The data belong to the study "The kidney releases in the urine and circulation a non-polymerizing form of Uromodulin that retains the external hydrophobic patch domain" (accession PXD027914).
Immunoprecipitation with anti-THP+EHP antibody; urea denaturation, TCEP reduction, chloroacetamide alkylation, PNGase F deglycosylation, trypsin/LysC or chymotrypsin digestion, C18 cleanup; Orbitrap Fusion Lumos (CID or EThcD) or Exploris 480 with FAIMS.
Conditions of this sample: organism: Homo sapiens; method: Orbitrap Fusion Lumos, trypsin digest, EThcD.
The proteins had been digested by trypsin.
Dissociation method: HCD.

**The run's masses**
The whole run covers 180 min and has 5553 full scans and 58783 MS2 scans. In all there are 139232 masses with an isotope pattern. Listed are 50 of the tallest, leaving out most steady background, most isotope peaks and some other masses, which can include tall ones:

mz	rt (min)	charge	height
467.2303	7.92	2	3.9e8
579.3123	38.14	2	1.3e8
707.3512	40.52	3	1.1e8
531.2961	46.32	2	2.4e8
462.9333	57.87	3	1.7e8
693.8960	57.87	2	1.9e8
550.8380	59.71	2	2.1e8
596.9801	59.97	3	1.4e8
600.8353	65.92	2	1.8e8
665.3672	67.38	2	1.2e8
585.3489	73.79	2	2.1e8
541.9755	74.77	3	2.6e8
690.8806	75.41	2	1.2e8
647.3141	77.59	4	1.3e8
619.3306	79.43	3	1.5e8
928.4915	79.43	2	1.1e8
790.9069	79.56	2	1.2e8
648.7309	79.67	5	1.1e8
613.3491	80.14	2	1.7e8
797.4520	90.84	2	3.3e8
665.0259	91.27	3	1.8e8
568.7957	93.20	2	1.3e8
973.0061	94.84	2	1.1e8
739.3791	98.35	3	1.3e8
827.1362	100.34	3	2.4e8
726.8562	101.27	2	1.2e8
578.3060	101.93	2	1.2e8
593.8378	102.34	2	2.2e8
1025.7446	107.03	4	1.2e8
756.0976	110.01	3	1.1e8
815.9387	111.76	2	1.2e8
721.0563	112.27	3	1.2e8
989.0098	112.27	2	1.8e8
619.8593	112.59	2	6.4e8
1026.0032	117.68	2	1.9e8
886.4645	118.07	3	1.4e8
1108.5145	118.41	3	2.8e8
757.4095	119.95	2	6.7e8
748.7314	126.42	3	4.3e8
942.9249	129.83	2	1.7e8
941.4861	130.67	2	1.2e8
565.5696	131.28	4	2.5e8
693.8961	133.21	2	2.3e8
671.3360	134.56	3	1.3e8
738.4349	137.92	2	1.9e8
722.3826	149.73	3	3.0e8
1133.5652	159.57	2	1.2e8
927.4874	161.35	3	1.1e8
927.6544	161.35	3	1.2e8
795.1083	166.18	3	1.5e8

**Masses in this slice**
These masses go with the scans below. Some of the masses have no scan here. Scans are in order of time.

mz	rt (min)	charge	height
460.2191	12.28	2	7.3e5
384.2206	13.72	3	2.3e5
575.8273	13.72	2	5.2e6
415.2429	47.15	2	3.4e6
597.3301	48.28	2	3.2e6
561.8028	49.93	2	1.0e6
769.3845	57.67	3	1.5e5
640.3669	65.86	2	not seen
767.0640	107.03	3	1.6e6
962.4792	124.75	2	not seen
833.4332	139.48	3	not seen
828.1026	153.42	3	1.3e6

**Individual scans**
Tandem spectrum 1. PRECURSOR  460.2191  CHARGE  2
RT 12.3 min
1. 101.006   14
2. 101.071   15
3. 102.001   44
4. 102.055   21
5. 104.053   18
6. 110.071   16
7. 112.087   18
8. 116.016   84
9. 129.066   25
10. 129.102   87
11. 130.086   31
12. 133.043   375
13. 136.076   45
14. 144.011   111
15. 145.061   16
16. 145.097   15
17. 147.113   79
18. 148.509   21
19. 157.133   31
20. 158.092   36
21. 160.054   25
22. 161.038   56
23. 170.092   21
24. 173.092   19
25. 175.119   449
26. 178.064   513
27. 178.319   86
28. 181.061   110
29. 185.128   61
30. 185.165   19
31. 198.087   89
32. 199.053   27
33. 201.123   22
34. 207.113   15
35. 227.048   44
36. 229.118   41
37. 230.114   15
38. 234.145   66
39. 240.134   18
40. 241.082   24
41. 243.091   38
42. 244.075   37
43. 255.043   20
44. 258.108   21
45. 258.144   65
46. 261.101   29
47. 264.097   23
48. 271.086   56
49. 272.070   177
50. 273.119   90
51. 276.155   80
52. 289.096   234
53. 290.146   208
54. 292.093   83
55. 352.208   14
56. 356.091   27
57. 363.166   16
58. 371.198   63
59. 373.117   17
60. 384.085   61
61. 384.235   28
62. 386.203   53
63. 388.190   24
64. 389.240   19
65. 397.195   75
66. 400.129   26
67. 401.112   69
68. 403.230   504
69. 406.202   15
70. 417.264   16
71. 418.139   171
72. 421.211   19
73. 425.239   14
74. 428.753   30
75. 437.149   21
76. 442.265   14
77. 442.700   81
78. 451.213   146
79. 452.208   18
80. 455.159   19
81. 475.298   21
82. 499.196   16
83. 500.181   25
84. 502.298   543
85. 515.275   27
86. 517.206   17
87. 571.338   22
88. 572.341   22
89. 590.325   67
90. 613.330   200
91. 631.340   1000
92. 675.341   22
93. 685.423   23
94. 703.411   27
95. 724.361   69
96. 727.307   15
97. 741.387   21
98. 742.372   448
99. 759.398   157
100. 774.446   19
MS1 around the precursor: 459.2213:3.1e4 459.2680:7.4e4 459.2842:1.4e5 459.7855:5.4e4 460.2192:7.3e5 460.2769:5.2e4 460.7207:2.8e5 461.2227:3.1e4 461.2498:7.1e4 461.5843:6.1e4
Leading candidate: C(cam)QEVIDR
Est. probability: 99%
What each peak is: 101.07 = Q immonium, 102.06 = E immonium, 112.09 = R-NH3 immonium, 133.04 = a1, 158.09 = y1-NH3, 175.12 = y1, 201.12 = internal EV-CO, 229.12 = internal EV, 230.11 = internal QE-CO, 258.11 = internal QE, 261.10 = a2, 271.09 = b2-H2O, 272.07 = b2-NH3, 273.12 = y2-NH3, 289.10 = b2, 290.15 = y2, 371.20 = y6-H2O^2, 386.20 = y3-NH3, 400.13 = b3-H2O, 401.11 = b3-NH3, 403.23 = y3, 418.14 = b3, 451.21 = precursor-H2O^2, 499.20 = b4-H2O, 500.18 = b4-NH3, 502.30 = y4, 517.21 = b4, 613.33 = y5-H2O, 631.34 = y5, 727.31 = b6-H2O, 741.39 = y6-H2O, 742.37 = y6-NH3, 759.40 = y6

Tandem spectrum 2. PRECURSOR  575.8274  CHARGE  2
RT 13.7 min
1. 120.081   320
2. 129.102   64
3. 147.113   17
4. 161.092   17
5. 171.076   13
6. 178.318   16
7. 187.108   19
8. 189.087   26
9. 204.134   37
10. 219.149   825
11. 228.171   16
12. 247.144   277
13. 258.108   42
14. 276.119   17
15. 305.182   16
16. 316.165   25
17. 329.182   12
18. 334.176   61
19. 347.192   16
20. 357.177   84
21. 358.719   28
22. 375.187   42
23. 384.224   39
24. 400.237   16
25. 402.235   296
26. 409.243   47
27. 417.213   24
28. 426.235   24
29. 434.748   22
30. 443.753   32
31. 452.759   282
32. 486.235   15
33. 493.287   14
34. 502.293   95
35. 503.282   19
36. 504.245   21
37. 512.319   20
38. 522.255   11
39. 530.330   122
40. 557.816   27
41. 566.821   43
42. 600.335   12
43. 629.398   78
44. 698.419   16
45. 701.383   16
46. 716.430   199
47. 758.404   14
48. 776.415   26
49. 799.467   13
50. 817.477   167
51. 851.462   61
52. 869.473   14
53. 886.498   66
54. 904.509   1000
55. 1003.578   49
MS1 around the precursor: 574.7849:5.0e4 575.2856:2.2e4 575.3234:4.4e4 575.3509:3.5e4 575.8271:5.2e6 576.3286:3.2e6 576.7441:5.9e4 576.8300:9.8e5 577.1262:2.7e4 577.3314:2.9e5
Leading candidate: FVSTSVKPTGK
Est. probability: 99%
What each peak is: 120.08 = F immonium, 129.10 = y1-H2O, 147.11 = y1, 161.09 = internal ST-CO, 171.08 = internal ST-H2O, 187.11 = y2-NH3, 189.09 = internal ST, 204.13 = y2, 219.15 = a2, 228.17 = internal VK, 247.14 = b2, 258.11 = internal STS-H2O, 276.12 = internal STS, 305.18 = y3, 316.17 = b3-H2O, 334.18 = b3, 358.72 = y7^2, 375.19 = internal VSTS, 384.22 = y4-H2O, 400.24 = y8-H2O^2, 402.24 = y4, 409.24 = y8^2, 417.21 = b4-H2O, 443.75 = y9-H2O^2, 452.76 = y9^2, 493.29 = y10-H2O^2, 502.29 = y10^2, 504.25 = b5-H2O, 512.32 = y5-H2O, 522.26 = b5, 530.33 = y5, 566.82 = precursor-H2O^2, 629.40 = y6, 698.42 = y7-H2O, 716.43 = y7, 799.47 = y8-H2O, 817.48 = y8, 886.50 = y9-H2O, 904.51 = y9, 1003.58 = y10

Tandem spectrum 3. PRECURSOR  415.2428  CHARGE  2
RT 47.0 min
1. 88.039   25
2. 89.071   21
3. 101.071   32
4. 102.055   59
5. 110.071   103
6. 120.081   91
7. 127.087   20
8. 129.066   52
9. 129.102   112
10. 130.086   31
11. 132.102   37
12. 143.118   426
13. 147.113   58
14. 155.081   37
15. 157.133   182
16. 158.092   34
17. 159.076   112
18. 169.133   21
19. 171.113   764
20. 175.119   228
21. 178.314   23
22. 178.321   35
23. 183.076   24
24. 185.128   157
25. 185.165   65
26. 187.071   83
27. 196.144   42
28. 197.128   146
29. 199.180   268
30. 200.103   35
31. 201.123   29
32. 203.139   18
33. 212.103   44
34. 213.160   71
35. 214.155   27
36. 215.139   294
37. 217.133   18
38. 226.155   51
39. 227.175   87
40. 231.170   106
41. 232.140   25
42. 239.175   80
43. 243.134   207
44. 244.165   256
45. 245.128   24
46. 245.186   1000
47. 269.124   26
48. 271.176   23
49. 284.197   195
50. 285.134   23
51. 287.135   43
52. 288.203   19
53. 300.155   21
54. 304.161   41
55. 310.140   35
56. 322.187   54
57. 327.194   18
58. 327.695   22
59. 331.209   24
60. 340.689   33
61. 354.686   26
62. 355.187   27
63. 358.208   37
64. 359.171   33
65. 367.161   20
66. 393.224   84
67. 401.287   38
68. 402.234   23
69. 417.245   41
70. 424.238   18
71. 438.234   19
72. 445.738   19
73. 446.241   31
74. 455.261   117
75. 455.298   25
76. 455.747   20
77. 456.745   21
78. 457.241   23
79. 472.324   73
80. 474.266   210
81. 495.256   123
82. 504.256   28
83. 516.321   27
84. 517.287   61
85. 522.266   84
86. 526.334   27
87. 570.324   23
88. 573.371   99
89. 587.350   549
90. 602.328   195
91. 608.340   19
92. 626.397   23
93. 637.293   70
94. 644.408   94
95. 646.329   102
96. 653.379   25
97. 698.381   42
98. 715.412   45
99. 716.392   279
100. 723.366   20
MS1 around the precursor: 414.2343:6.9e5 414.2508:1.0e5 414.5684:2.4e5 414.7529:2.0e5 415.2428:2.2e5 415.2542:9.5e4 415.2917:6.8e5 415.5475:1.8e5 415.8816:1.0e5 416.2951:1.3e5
Leading candidate: IELGIER
Est. probability: 98%
What each peak is: 102.06 = E immonium, 158.09 = y1-NH3, 175.12 = y1, 215.14 = a2, 243.13 = b2, 284.20 = internal LGI, 287.14 = y2-NH3, 300.16 = internal ELG, 304.16 = y2, 417.25 = y3, 457.24 = y4-NH3, 474.27 = y4, 570.32 = y5-NH3, 587.35 = y5, 698.38 = y6-H2O, 716.39 = y6
Likely interfering peptide: KGPPDLDEAFR (3+), giving 322.19 = y2, 393.22 = y3, 495.26 = b5, 522.27 = y4, 608.34 = b6, 637.29 = y5, 723.37 = b7

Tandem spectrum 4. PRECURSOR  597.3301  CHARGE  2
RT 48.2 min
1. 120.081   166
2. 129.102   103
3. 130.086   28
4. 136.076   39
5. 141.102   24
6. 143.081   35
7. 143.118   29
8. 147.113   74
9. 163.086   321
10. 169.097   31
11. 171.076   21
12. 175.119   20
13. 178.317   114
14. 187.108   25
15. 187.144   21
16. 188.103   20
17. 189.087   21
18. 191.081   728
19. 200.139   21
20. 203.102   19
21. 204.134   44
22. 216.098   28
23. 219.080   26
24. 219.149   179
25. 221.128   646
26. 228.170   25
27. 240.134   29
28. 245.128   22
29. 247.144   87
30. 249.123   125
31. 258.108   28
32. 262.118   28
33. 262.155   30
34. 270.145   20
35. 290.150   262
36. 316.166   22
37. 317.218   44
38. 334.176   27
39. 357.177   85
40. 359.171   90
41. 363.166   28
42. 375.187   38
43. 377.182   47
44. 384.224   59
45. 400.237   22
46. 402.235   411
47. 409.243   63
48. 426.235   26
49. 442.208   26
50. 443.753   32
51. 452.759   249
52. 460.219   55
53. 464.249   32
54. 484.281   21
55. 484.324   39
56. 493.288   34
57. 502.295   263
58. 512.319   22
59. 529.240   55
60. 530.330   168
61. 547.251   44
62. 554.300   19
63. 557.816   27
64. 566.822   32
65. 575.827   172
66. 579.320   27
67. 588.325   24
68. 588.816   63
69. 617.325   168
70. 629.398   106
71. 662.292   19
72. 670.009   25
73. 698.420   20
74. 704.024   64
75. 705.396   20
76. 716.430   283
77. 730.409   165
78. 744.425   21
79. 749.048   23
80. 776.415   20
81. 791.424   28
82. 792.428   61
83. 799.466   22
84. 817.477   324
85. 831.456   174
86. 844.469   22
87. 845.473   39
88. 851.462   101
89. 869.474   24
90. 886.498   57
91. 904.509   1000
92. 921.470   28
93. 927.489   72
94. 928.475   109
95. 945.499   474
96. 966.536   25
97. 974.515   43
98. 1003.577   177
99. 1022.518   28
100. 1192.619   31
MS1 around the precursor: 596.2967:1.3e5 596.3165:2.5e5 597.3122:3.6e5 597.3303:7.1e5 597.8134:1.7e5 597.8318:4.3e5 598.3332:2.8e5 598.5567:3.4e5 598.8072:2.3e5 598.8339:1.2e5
Relative to scan 2, this peptide measures about 43.01 Da heavier. The peaks in common include scan 2's y6, y7, y8, y8^2, y9, y9^2, y10 and y10^2. Moved by the same mass: that scan's b2 to 290.15, b3 to 377.18.
Leading candidate: (carb)-FVSTSVKPTGK
Est. probability: 85%
What each peak is: 120.08 = F immonium, 129.10 = y1-H2O, 130.09 = y1-NH3, 147.11 = y1, 163.09 = a1, 171.08 = internal ST-H2O, 187.11 = y2-NH3, 189.09 = internal ST, 191.08 = b1, 204.13 = y2, 228.17 = internal VK, 262.16 = a2, 290.15 = b2, 359.17 = b3-H2O, 375.19 = internal VSTS, 377.18 = b3, 384.22 = y4-H2O, 400.24 = y8-H2O^2, 402.24 = y4, 409.24 = y8^2, 443.75 = y9-H2O^2, 452.76 = y9^2, 460.22 = b4-H2O, 493.29 = y10-H2O^2, 502.30 = y10^2, 512.32 = y5-H2O, 530.33 = y5, 547.25 = b5-H2O, 588.33 = precursor-H2O^2, 588.82 = precursor-NH3^2, 629.40 = y6, 698.42 = y7-H2O, 716.43 = y7, 792.43 = b7, 799.47 = y8-H2O, 817.48 = y8, 886.50 = y9-H2O, 904.51 = y9, 1003.58 = y10

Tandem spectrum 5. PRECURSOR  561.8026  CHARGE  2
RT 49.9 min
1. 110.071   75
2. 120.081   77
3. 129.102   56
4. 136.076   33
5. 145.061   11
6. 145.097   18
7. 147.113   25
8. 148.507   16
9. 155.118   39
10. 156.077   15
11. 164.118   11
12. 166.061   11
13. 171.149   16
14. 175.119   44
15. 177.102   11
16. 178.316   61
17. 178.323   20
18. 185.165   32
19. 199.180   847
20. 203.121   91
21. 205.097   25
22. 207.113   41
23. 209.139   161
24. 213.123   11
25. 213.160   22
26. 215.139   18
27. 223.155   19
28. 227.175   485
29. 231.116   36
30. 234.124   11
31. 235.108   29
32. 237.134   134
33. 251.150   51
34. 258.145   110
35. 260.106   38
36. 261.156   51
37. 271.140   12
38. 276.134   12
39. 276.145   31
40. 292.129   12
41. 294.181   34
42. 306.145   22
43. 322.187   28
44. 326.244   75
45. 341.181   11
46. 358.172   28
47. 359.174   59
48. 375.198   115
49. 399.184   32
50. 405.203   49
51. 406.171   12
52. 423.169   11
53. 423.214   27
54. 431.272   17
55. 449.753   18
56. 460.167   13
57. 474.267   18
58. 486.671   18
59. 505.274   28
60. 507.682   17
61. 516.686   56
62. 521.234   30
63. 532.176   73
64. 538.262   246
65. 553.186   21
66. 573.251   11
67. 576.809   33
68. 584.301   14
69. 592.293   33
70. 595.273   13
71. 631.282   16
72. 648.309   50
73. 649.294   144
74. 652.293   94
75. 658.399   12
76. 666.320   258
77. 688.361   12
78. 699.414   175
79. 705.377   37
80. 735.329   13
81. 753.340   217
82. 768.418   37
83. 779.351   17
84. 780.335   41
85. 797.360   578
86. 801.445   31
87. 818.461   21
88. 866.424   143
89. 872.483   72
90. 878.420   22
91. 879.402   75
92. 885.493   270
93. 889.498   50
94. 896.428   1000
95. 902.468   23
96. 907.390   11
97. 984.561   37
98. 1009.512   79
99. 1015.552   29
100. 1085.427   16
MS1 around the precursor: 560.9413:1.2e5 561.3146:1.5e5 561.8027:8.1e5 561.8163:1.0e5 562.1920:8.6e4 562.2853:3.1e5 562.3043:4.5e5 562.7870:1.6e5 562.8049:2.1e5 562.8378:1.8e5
Leading candidate: LIVMQYNGGK
Est. probability: 99%
What each peak is: 129.10 = y1-H2O, 136.08 = Y immonium, 147.11 = y1, 185.17 = internal IV-CO, 199.18 = a2, 203.12 = internal VM-CO, 213.16 = internal IV, 227.18 = b2, 231.12 = internal VM, 260.11 = internal MQ, 261.16 = y3, 292.13 = internal QY, 326.24 = b3, 358.17 = y4-NH3, 359.17 = internal VMQ, 375.20 = y4, 399.18 = y7^2, 406.17 = internal QYN, 423.17 = internal MQY, 521.23 = y5-NH3, 538.26 = y5, 649.29 = y6-NH3, 666.32 = y6, 780.34 = y7-NH3, 797.36 = y7, 879.40 = y8-NH3, 896.43 = y8, 1009.51 = y9
Likely interfering peptide: SGLITGGEDFK (2+), giving 145.06 = b2, 258.15 = b3, 294.18 = y2, 595.27 = y5, 652.29 = y6, 753.34 = y7, 866.42 = y8

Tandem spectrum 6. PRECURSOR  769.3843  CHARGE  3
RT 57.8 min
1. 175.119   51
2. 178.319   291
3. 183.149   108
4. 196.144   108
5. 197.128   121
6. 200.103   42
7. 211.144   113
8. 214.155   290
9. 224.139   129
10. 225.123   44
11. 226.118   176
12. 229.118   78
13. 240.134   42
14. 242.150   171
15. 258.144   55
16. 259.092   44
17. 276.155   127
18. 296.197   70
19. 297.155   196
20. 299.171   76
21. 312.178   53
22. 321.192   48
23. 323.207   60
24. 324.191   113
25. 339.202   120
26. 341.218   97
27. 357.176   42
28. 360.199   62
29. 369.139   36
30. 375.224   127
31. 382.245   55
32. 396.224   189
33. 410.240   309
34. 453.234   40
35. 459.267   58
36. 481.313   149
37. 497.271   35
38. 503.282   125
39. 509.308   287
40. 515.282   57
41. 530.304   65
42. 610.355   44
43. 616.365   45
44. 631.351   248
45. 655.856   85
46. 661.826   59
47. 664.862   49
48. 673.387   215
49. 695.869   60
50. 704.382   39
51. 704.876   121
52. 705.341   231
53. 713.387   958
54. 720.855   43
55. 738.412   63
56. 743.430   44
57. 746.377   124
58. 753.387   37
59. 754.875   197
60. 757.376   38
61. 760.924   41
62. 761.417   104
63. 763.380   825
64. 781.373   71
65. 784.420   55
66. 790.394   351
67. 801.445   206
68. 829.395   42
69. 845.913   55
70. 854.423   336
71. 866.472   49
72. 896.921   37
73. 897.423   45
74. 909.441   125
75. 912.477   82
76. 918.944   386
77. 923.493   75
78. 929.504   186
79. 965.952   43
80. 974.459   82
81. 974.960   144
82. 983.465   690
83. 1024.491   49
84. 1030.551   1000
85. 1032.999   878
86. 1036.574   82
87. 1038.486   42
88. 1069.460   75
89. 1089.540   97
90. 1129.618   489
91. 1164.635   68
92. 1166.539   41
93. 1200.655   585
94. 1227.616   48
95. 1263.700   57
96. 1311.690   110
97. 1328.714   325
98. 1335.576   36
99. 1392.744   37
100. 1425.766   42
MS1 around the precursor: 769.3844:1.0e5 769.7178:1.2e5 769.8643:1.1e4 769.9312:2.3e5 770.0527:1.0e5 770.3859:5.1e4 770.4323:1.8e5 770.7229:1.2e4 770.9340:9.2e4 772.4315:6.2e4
Leading candidate: QLVEEQAVSRQEYDTAVANR
Est. probability: 99%
What each peak is: 175.12 = y1, 200.10 = internal QA, 214.16 = a2, 224.14 = b2-H2O, 225.12 = b2-NH3, 229.12 = internal VE, 240.13 = internal AVS-H2O, 242.15 = b2, 258.14 = internal AVS, 259.09 = internal EE, 299.17 = internal QAV, 323.21 = b3-H2O, 324.19 = b3-NH3, 341.22 = b3, 360.20 = y3, 453.23 = b4-NH3, 459.27 = y4, 530.30 = y5, 631.35 = y6, 661.83 = y11^2, 705.34 = y12^2, 746.38 = y7, 754.88 = y13^2, 763.38 = precursor-H2O^3, 781.37 = b7-NH3, 790.39 = y14^2, 829.40 = b14-H2O^2, 845.91 = y15-NH3^2, 854.42 = y15^2, 909.44 = y8, 918.94 = y16^2, 974.46 = y17-H2O^2, 974.96 = y17-NH3^2, 983.47 = y17^2, 1024.49 = y18-NH3^2, 1033.00 = y18^2, 1038.49 = y9, 1089.54 = y19^2, 1166.54 = y10
Likely interfering peptide: LPQAVTQQGLQVEK (2+), giving 211.14 = b2, 276.16 = y2, 339.20 = b3, 375.22 = y3, 410.24 = b4, 503.28 = y4, 509.31 = b5, 610.36 = b6, 616.37 = y5, 673.39 = y6, 738.41 = b7, 801.45 = y7, 866.47 = b8, 923.49 = b9, 929.50 = y8, 1030.55 = y9, 1036.57 = b10, 1129.62 = y10, 1164.64 = b11, 1200.66 = y11, 1263.70 = b12, 1328.71 = y12, 1392.74 = b13, 1425.77 = y13

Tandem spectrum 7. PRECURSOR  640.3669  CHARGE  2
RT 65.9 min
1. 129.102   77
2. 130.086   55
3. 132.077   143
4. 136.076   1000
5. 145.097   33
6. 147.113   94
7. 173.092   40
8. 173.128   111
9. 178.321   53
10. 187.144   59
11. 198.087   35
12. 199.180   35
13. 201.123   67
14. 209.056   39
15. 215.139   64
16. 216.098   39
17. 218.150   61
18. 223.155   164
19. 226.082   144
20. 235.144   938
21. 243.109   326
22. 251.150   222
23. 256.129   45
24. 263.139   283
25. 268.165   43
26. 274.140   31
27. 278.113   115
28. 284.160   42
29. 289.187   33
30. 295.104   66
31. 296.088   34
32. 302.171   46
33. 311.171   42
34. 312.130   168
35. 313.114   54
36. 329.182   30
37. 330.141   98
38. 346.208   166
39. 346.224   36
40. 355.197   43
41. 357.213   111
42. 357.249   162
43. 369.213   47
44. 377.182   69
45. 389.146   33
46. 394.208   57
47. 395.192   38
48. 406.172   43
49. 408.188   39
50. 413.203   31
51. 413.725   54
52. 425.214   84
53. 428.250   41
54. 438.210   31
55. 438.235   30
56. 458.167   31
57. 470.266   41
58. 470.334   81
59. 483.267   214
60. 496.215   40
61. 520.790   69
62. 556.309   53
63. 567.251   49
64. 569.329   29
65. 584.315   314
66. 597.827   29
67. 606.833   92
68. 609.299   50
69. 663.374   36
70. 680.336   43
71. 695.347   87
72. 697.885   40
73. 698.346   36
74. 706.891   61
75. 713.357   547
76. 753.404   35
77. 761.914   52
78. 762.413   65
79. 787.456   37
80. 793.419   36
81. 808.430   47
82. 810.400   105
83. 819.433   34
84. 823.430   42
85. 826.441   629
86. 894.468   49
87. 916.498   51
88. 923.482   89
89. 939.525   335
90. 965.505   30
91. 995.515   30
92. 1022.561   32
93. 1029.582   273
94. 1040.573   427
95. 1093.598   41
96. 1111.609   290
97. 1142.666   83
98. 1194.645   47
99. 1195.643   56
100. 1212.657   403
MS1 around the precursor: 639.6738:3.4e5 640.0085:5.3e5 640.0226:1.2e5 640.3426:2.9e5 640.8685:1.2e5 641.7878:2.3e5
Leading candidate: HLLETTDLPLK
Est. probability: 90%
What each peak is: 129.10 = y1-H2O, 130.09 = y1-NH3, 147.11 = y1, 223.16 = a2, 251.15 = b2, 346.22 = b3-H2O, 357.25 = y3, 470.33 = y4, 787.46 = y7, 810.40 = b7, 916.50 = y8, 923.48 = b8, 1029.58 = y9, 1142.67 = y10

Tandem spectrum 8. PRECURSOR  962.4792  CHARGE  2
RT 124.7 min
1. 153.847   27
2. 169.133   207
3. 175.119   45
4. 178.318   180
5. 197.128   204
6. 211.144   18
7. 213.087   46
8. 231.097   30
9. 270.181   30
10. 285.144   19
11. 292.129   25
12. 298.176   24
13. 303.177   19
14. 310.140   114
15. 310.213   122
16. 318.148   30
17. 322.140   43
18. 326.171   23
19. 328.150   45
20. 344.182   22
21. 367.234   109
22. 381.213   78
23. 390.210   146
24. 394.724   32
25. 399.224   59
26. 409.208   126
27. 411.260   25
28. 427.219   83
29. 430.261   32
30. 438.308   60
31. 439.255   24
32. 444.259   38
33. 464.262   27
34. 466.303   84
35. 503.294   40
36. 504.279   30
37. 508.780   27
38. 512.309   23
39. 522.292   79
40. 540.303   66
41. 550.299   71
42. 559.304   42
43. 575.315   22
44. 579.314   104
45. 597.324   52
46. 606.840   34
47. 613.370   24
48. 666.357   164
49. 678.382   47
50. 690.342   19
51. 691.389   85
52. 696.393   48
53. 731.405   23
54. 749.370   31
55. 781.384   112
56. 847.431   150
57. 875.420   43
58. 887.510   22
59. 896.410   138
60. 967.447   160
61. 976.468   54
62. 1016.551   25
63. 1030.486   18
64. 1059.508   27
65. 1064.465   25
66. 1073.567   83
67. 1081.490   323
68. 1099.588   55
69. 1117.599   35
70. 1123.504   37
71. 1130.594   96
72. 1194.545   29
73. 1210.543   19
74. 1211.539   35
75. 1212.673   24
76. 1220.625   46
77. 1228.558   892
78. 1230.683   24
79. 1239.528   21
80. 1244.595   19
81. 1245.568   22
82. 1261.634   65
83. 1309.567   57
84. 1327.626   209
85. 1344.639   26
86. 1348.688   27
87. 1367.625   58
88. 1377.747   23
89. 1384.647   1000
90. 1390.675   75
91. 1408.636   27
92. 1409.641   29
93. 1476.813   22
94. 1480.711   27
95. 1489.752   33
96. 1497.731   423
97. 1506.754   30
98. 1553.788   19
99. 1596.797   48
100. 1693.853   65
Leading candidate: no reliable match

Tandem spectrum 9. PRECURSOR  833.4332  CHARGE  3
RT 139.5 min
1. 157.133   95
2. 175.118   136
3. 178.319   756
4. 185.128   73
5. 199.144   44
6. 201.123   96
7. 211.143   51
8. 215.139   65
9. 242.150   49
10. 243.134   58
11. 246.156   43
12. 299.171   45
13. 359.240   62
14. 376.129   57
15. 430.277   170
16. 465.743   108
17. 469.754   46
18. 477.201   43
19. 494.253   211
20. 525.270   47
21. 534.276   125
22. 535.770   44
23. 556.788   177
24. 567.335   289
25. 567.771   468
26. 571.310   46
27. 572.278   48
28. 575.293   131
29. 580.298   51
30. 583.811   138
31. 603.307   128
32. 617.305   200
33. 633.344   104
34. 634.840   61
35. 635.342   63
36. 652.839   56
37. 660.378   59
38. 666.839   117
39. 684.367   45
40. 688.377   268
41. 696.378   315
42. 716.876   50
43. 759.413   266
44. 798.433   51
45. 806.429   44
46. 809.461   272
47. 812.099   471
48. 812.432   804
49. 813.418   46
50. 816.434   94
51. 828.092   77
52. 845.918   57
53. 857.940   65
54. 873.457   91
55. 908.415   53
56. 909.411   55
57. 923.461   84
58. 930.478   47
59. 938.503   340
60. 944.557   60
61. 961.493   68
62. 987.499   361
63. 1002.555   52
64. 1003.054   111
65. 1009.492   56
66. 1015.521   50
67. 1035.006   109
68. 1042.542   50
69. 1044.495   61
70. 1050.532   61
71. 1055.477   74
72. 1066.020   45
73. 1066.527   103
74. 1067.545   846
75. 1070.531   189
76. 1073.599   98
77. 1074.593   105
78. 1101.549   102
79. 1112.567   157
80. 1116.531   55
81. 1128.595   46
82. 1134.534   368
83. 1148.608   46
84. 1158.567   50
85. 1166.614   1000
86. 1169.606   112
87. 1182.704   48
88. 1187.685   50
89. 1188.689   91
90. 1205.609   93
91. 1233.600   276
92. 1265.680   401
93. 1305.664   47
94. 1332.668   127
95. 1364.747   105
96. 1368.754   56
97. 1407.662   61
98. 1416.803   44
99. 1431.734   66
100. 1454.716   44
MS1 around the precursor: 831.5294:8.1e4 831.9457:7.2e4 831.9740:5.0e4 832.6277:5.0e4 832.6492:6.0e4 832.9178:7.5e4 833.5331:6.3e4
Leading candidate: RDGFVIAGGGGM(ox)VVVEELEHALAR
Est. probability: 99%
What each peak is: 157.13 = internal IA-CO, 175.12 = y1, 185.13 = internal IA, 199.14 = internal VV, 215.14 = internal EL-CO, 242.15 = internal IAG, 243.13 = internal EL, 246.16 = y2, 299.17 = internal IAGG, 359.24 = y3, 430.28 = y4, 465.74 = b10^2, 469.75 = y8^2, 494.25 = b11^2, 525.27 = y9-H2O^2, 534.28 = y9^2, 567.34 = y5, 567.77 = b12^2, 575.29 = b5, 583.81 = y10^2, 617.31 = b13^2, 633.34 = y11^2, 660.38 = a6, 666.84 = b14^2, 688.38 = b6, 696.38 = y6, 759.41 = b7, 809.46 = y7, 812.10 = precursor-CH4SO^3, 812.43 = precursor-CH4SO^3+i, 813.42 = y15^2, 816.43 = b8, 873.46 = b9, 930.48 = b10, 938.50 = y8, 987.50 = b11, 1035.01 = b20^2, 1067.55 = y9, 1070.53 = b21^2, 1116.53 = b12-H2O, 1134.53 = b12, 1148.61 = y10-H2O, 1166.61 = y10, 1169.61 = b13-CH4SO, 1205.61 = a13, 1233.60 = b13, 1265.68 = y11, 1332.67 = b14, 1364.75 = y12, 1431.73 = b15

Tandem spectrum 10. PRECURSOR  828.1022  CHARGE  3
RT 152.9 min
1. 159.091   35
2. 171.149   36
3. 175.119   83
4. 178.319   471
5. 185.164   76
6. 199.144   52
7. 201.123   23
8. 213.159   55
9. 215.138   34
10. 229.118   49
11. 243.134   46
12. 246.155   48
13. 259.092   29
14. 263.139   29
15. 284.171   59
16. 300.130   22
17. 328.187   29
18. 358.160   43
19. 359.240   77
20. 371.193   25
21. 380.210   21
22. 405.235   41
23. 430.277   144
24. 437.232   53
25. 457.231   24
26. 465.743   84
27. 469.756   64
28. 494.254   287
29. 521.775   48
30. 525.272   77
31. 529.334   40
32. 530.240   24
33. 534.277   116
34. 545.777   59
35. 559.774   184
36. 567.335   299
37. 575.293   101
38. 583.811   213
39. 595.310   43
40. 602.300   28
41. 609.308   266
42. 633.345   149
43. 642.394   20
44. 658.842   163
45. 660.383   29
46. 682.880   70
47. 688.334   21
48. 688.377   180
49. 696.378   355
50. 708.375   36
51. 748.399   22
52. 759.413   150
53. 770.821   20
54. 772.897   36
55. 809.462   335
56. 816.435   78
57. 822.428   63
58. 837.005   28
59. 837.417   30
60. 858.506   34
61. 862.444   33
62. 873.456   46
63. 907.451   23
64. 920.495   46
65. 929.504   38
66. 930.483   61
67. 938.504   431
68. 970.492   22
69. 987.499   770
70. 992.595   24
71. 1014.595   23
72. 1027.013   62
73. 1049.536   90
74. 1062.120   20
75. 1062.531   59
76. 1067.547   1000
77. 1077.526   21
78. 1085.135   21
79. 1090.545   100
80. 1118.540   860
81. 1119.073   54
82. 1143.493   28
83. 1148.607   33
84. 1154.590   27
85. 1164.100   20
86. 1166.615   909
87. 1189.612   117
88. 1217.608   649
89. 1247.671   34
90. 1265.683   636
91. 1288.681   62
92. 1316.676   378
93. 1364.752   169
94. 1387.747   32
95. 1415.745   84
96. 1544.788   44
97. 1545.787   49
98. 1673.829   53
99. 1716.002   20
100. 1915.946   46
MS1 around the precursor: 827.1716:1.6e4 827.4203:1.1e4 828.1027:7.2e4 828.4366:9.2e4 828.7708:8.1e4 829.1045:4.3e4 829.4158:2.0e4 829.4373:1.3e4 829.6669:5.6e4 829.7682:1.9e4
Against scan 9, this peptide measures about 15.99 Da lighter. Shared peaks include scan 9's y8^2, y9, y9^2, y10, y10^2, y11, y11^2 and y12. Moved by the same mass, divided by the ion's charge: that scan's b12 to 1118.54, b12^2 to 559.77, b13 to 1217.61, b13^2 to 609.31, b14 to 1316.68.
Leading candidate: RDGFVIAGGGGMVVVEELEHALAR
Est. probability: 99%
What each peak is: 171.15 = internal VV-CO, 175.12 = y1, 185.16 = internal VI-CO, 199.14 = internal VV, 201.12 = internal VE-CO, 213.16 = internal VI, 215.14 = internal EL-CO, 229.12 = internal VE, 243.13 = internal EL, 246.16 = y2, 259.09 = internal EE, 284.17 = y5^2, 328.19 = internal VVE, 358.16 = internal VEE, 359.24 = y3, 380.21 = b7^2, 405.24 = y7^2, 430.28 = y4, 437.23 = b9^2, 457.23 = b10-NH3^2, 465.74 = b10^2, 469.76 = y8^2, 494.25 = b11^2, 525.27 = y9-H2O^2, 534.28 = y9^2, 559.77 = b12^2, 567.34 = y5, 575.29 = b5, 583.81 = y10^2, 609.31 = b13^2, 633.35 = y11^2, 658.84 = b14^2, 660.38 = a6, 682.88 = y12^2, 688.38 = b6, 696.38 = y6, 708.38 = b15^2, 748.40 = y13^2, 759.41 = b7, 772.90 = b16^2, 809.46 = y7, 816.44 = b8, 822.43 = precursor-NH3^3, 837.42 = b17^2, 862.44 = y17^2, 873.46 = b9, 920.50 = y8-H2O, 930.48 = b10, 938.50 = y8, 987.50 = b11, 1027.01 = b20^2, 1049.54 = y9-H2O, 1062.53 = b21^2, 1067.55 = y9, 1090.55 = a12, 1118.54 = b12, 1119.07 = b22^2, 1148.61 = y10-H2O, 1154.59 = b23^2, 1166.62 = y10, 1189.61 = a13, 1217.61 = b13, 1247.67 = y11-H2O, 1265.68 = y11, 1288.68 = a14, 1316.68 = b14, 1364.75 = y12, 1387.75 = a15, 1415.75 = b15, 1544.79 = b16, 1545.79 = b16+i, 1673.83 = b17, 1915.95 = b19

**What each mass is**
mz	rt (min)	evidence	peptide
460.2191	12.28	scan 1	C(cam)QEVIDR
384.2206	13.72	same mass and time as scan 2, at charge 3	FVSTSVKPTGK
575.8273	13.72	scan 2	FVSTSVKPTGK
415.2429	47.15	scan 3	IELGIER
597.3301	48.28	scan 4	(carb)-FVSTSVKPTGK
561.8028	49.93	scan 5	LIVMQYNGGK
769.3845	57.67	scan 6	QLVEEQAVSRQEYDTAVANR
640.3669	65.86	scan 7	HLLETTDLPLK
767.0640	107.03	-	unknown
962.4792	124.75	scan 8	unknown
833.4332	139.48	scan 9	RDGFVIAGGGGM(ox)VVVEELEHALAR
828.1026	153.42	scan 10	RDGFVIAGGGGMVVVEELEHALAR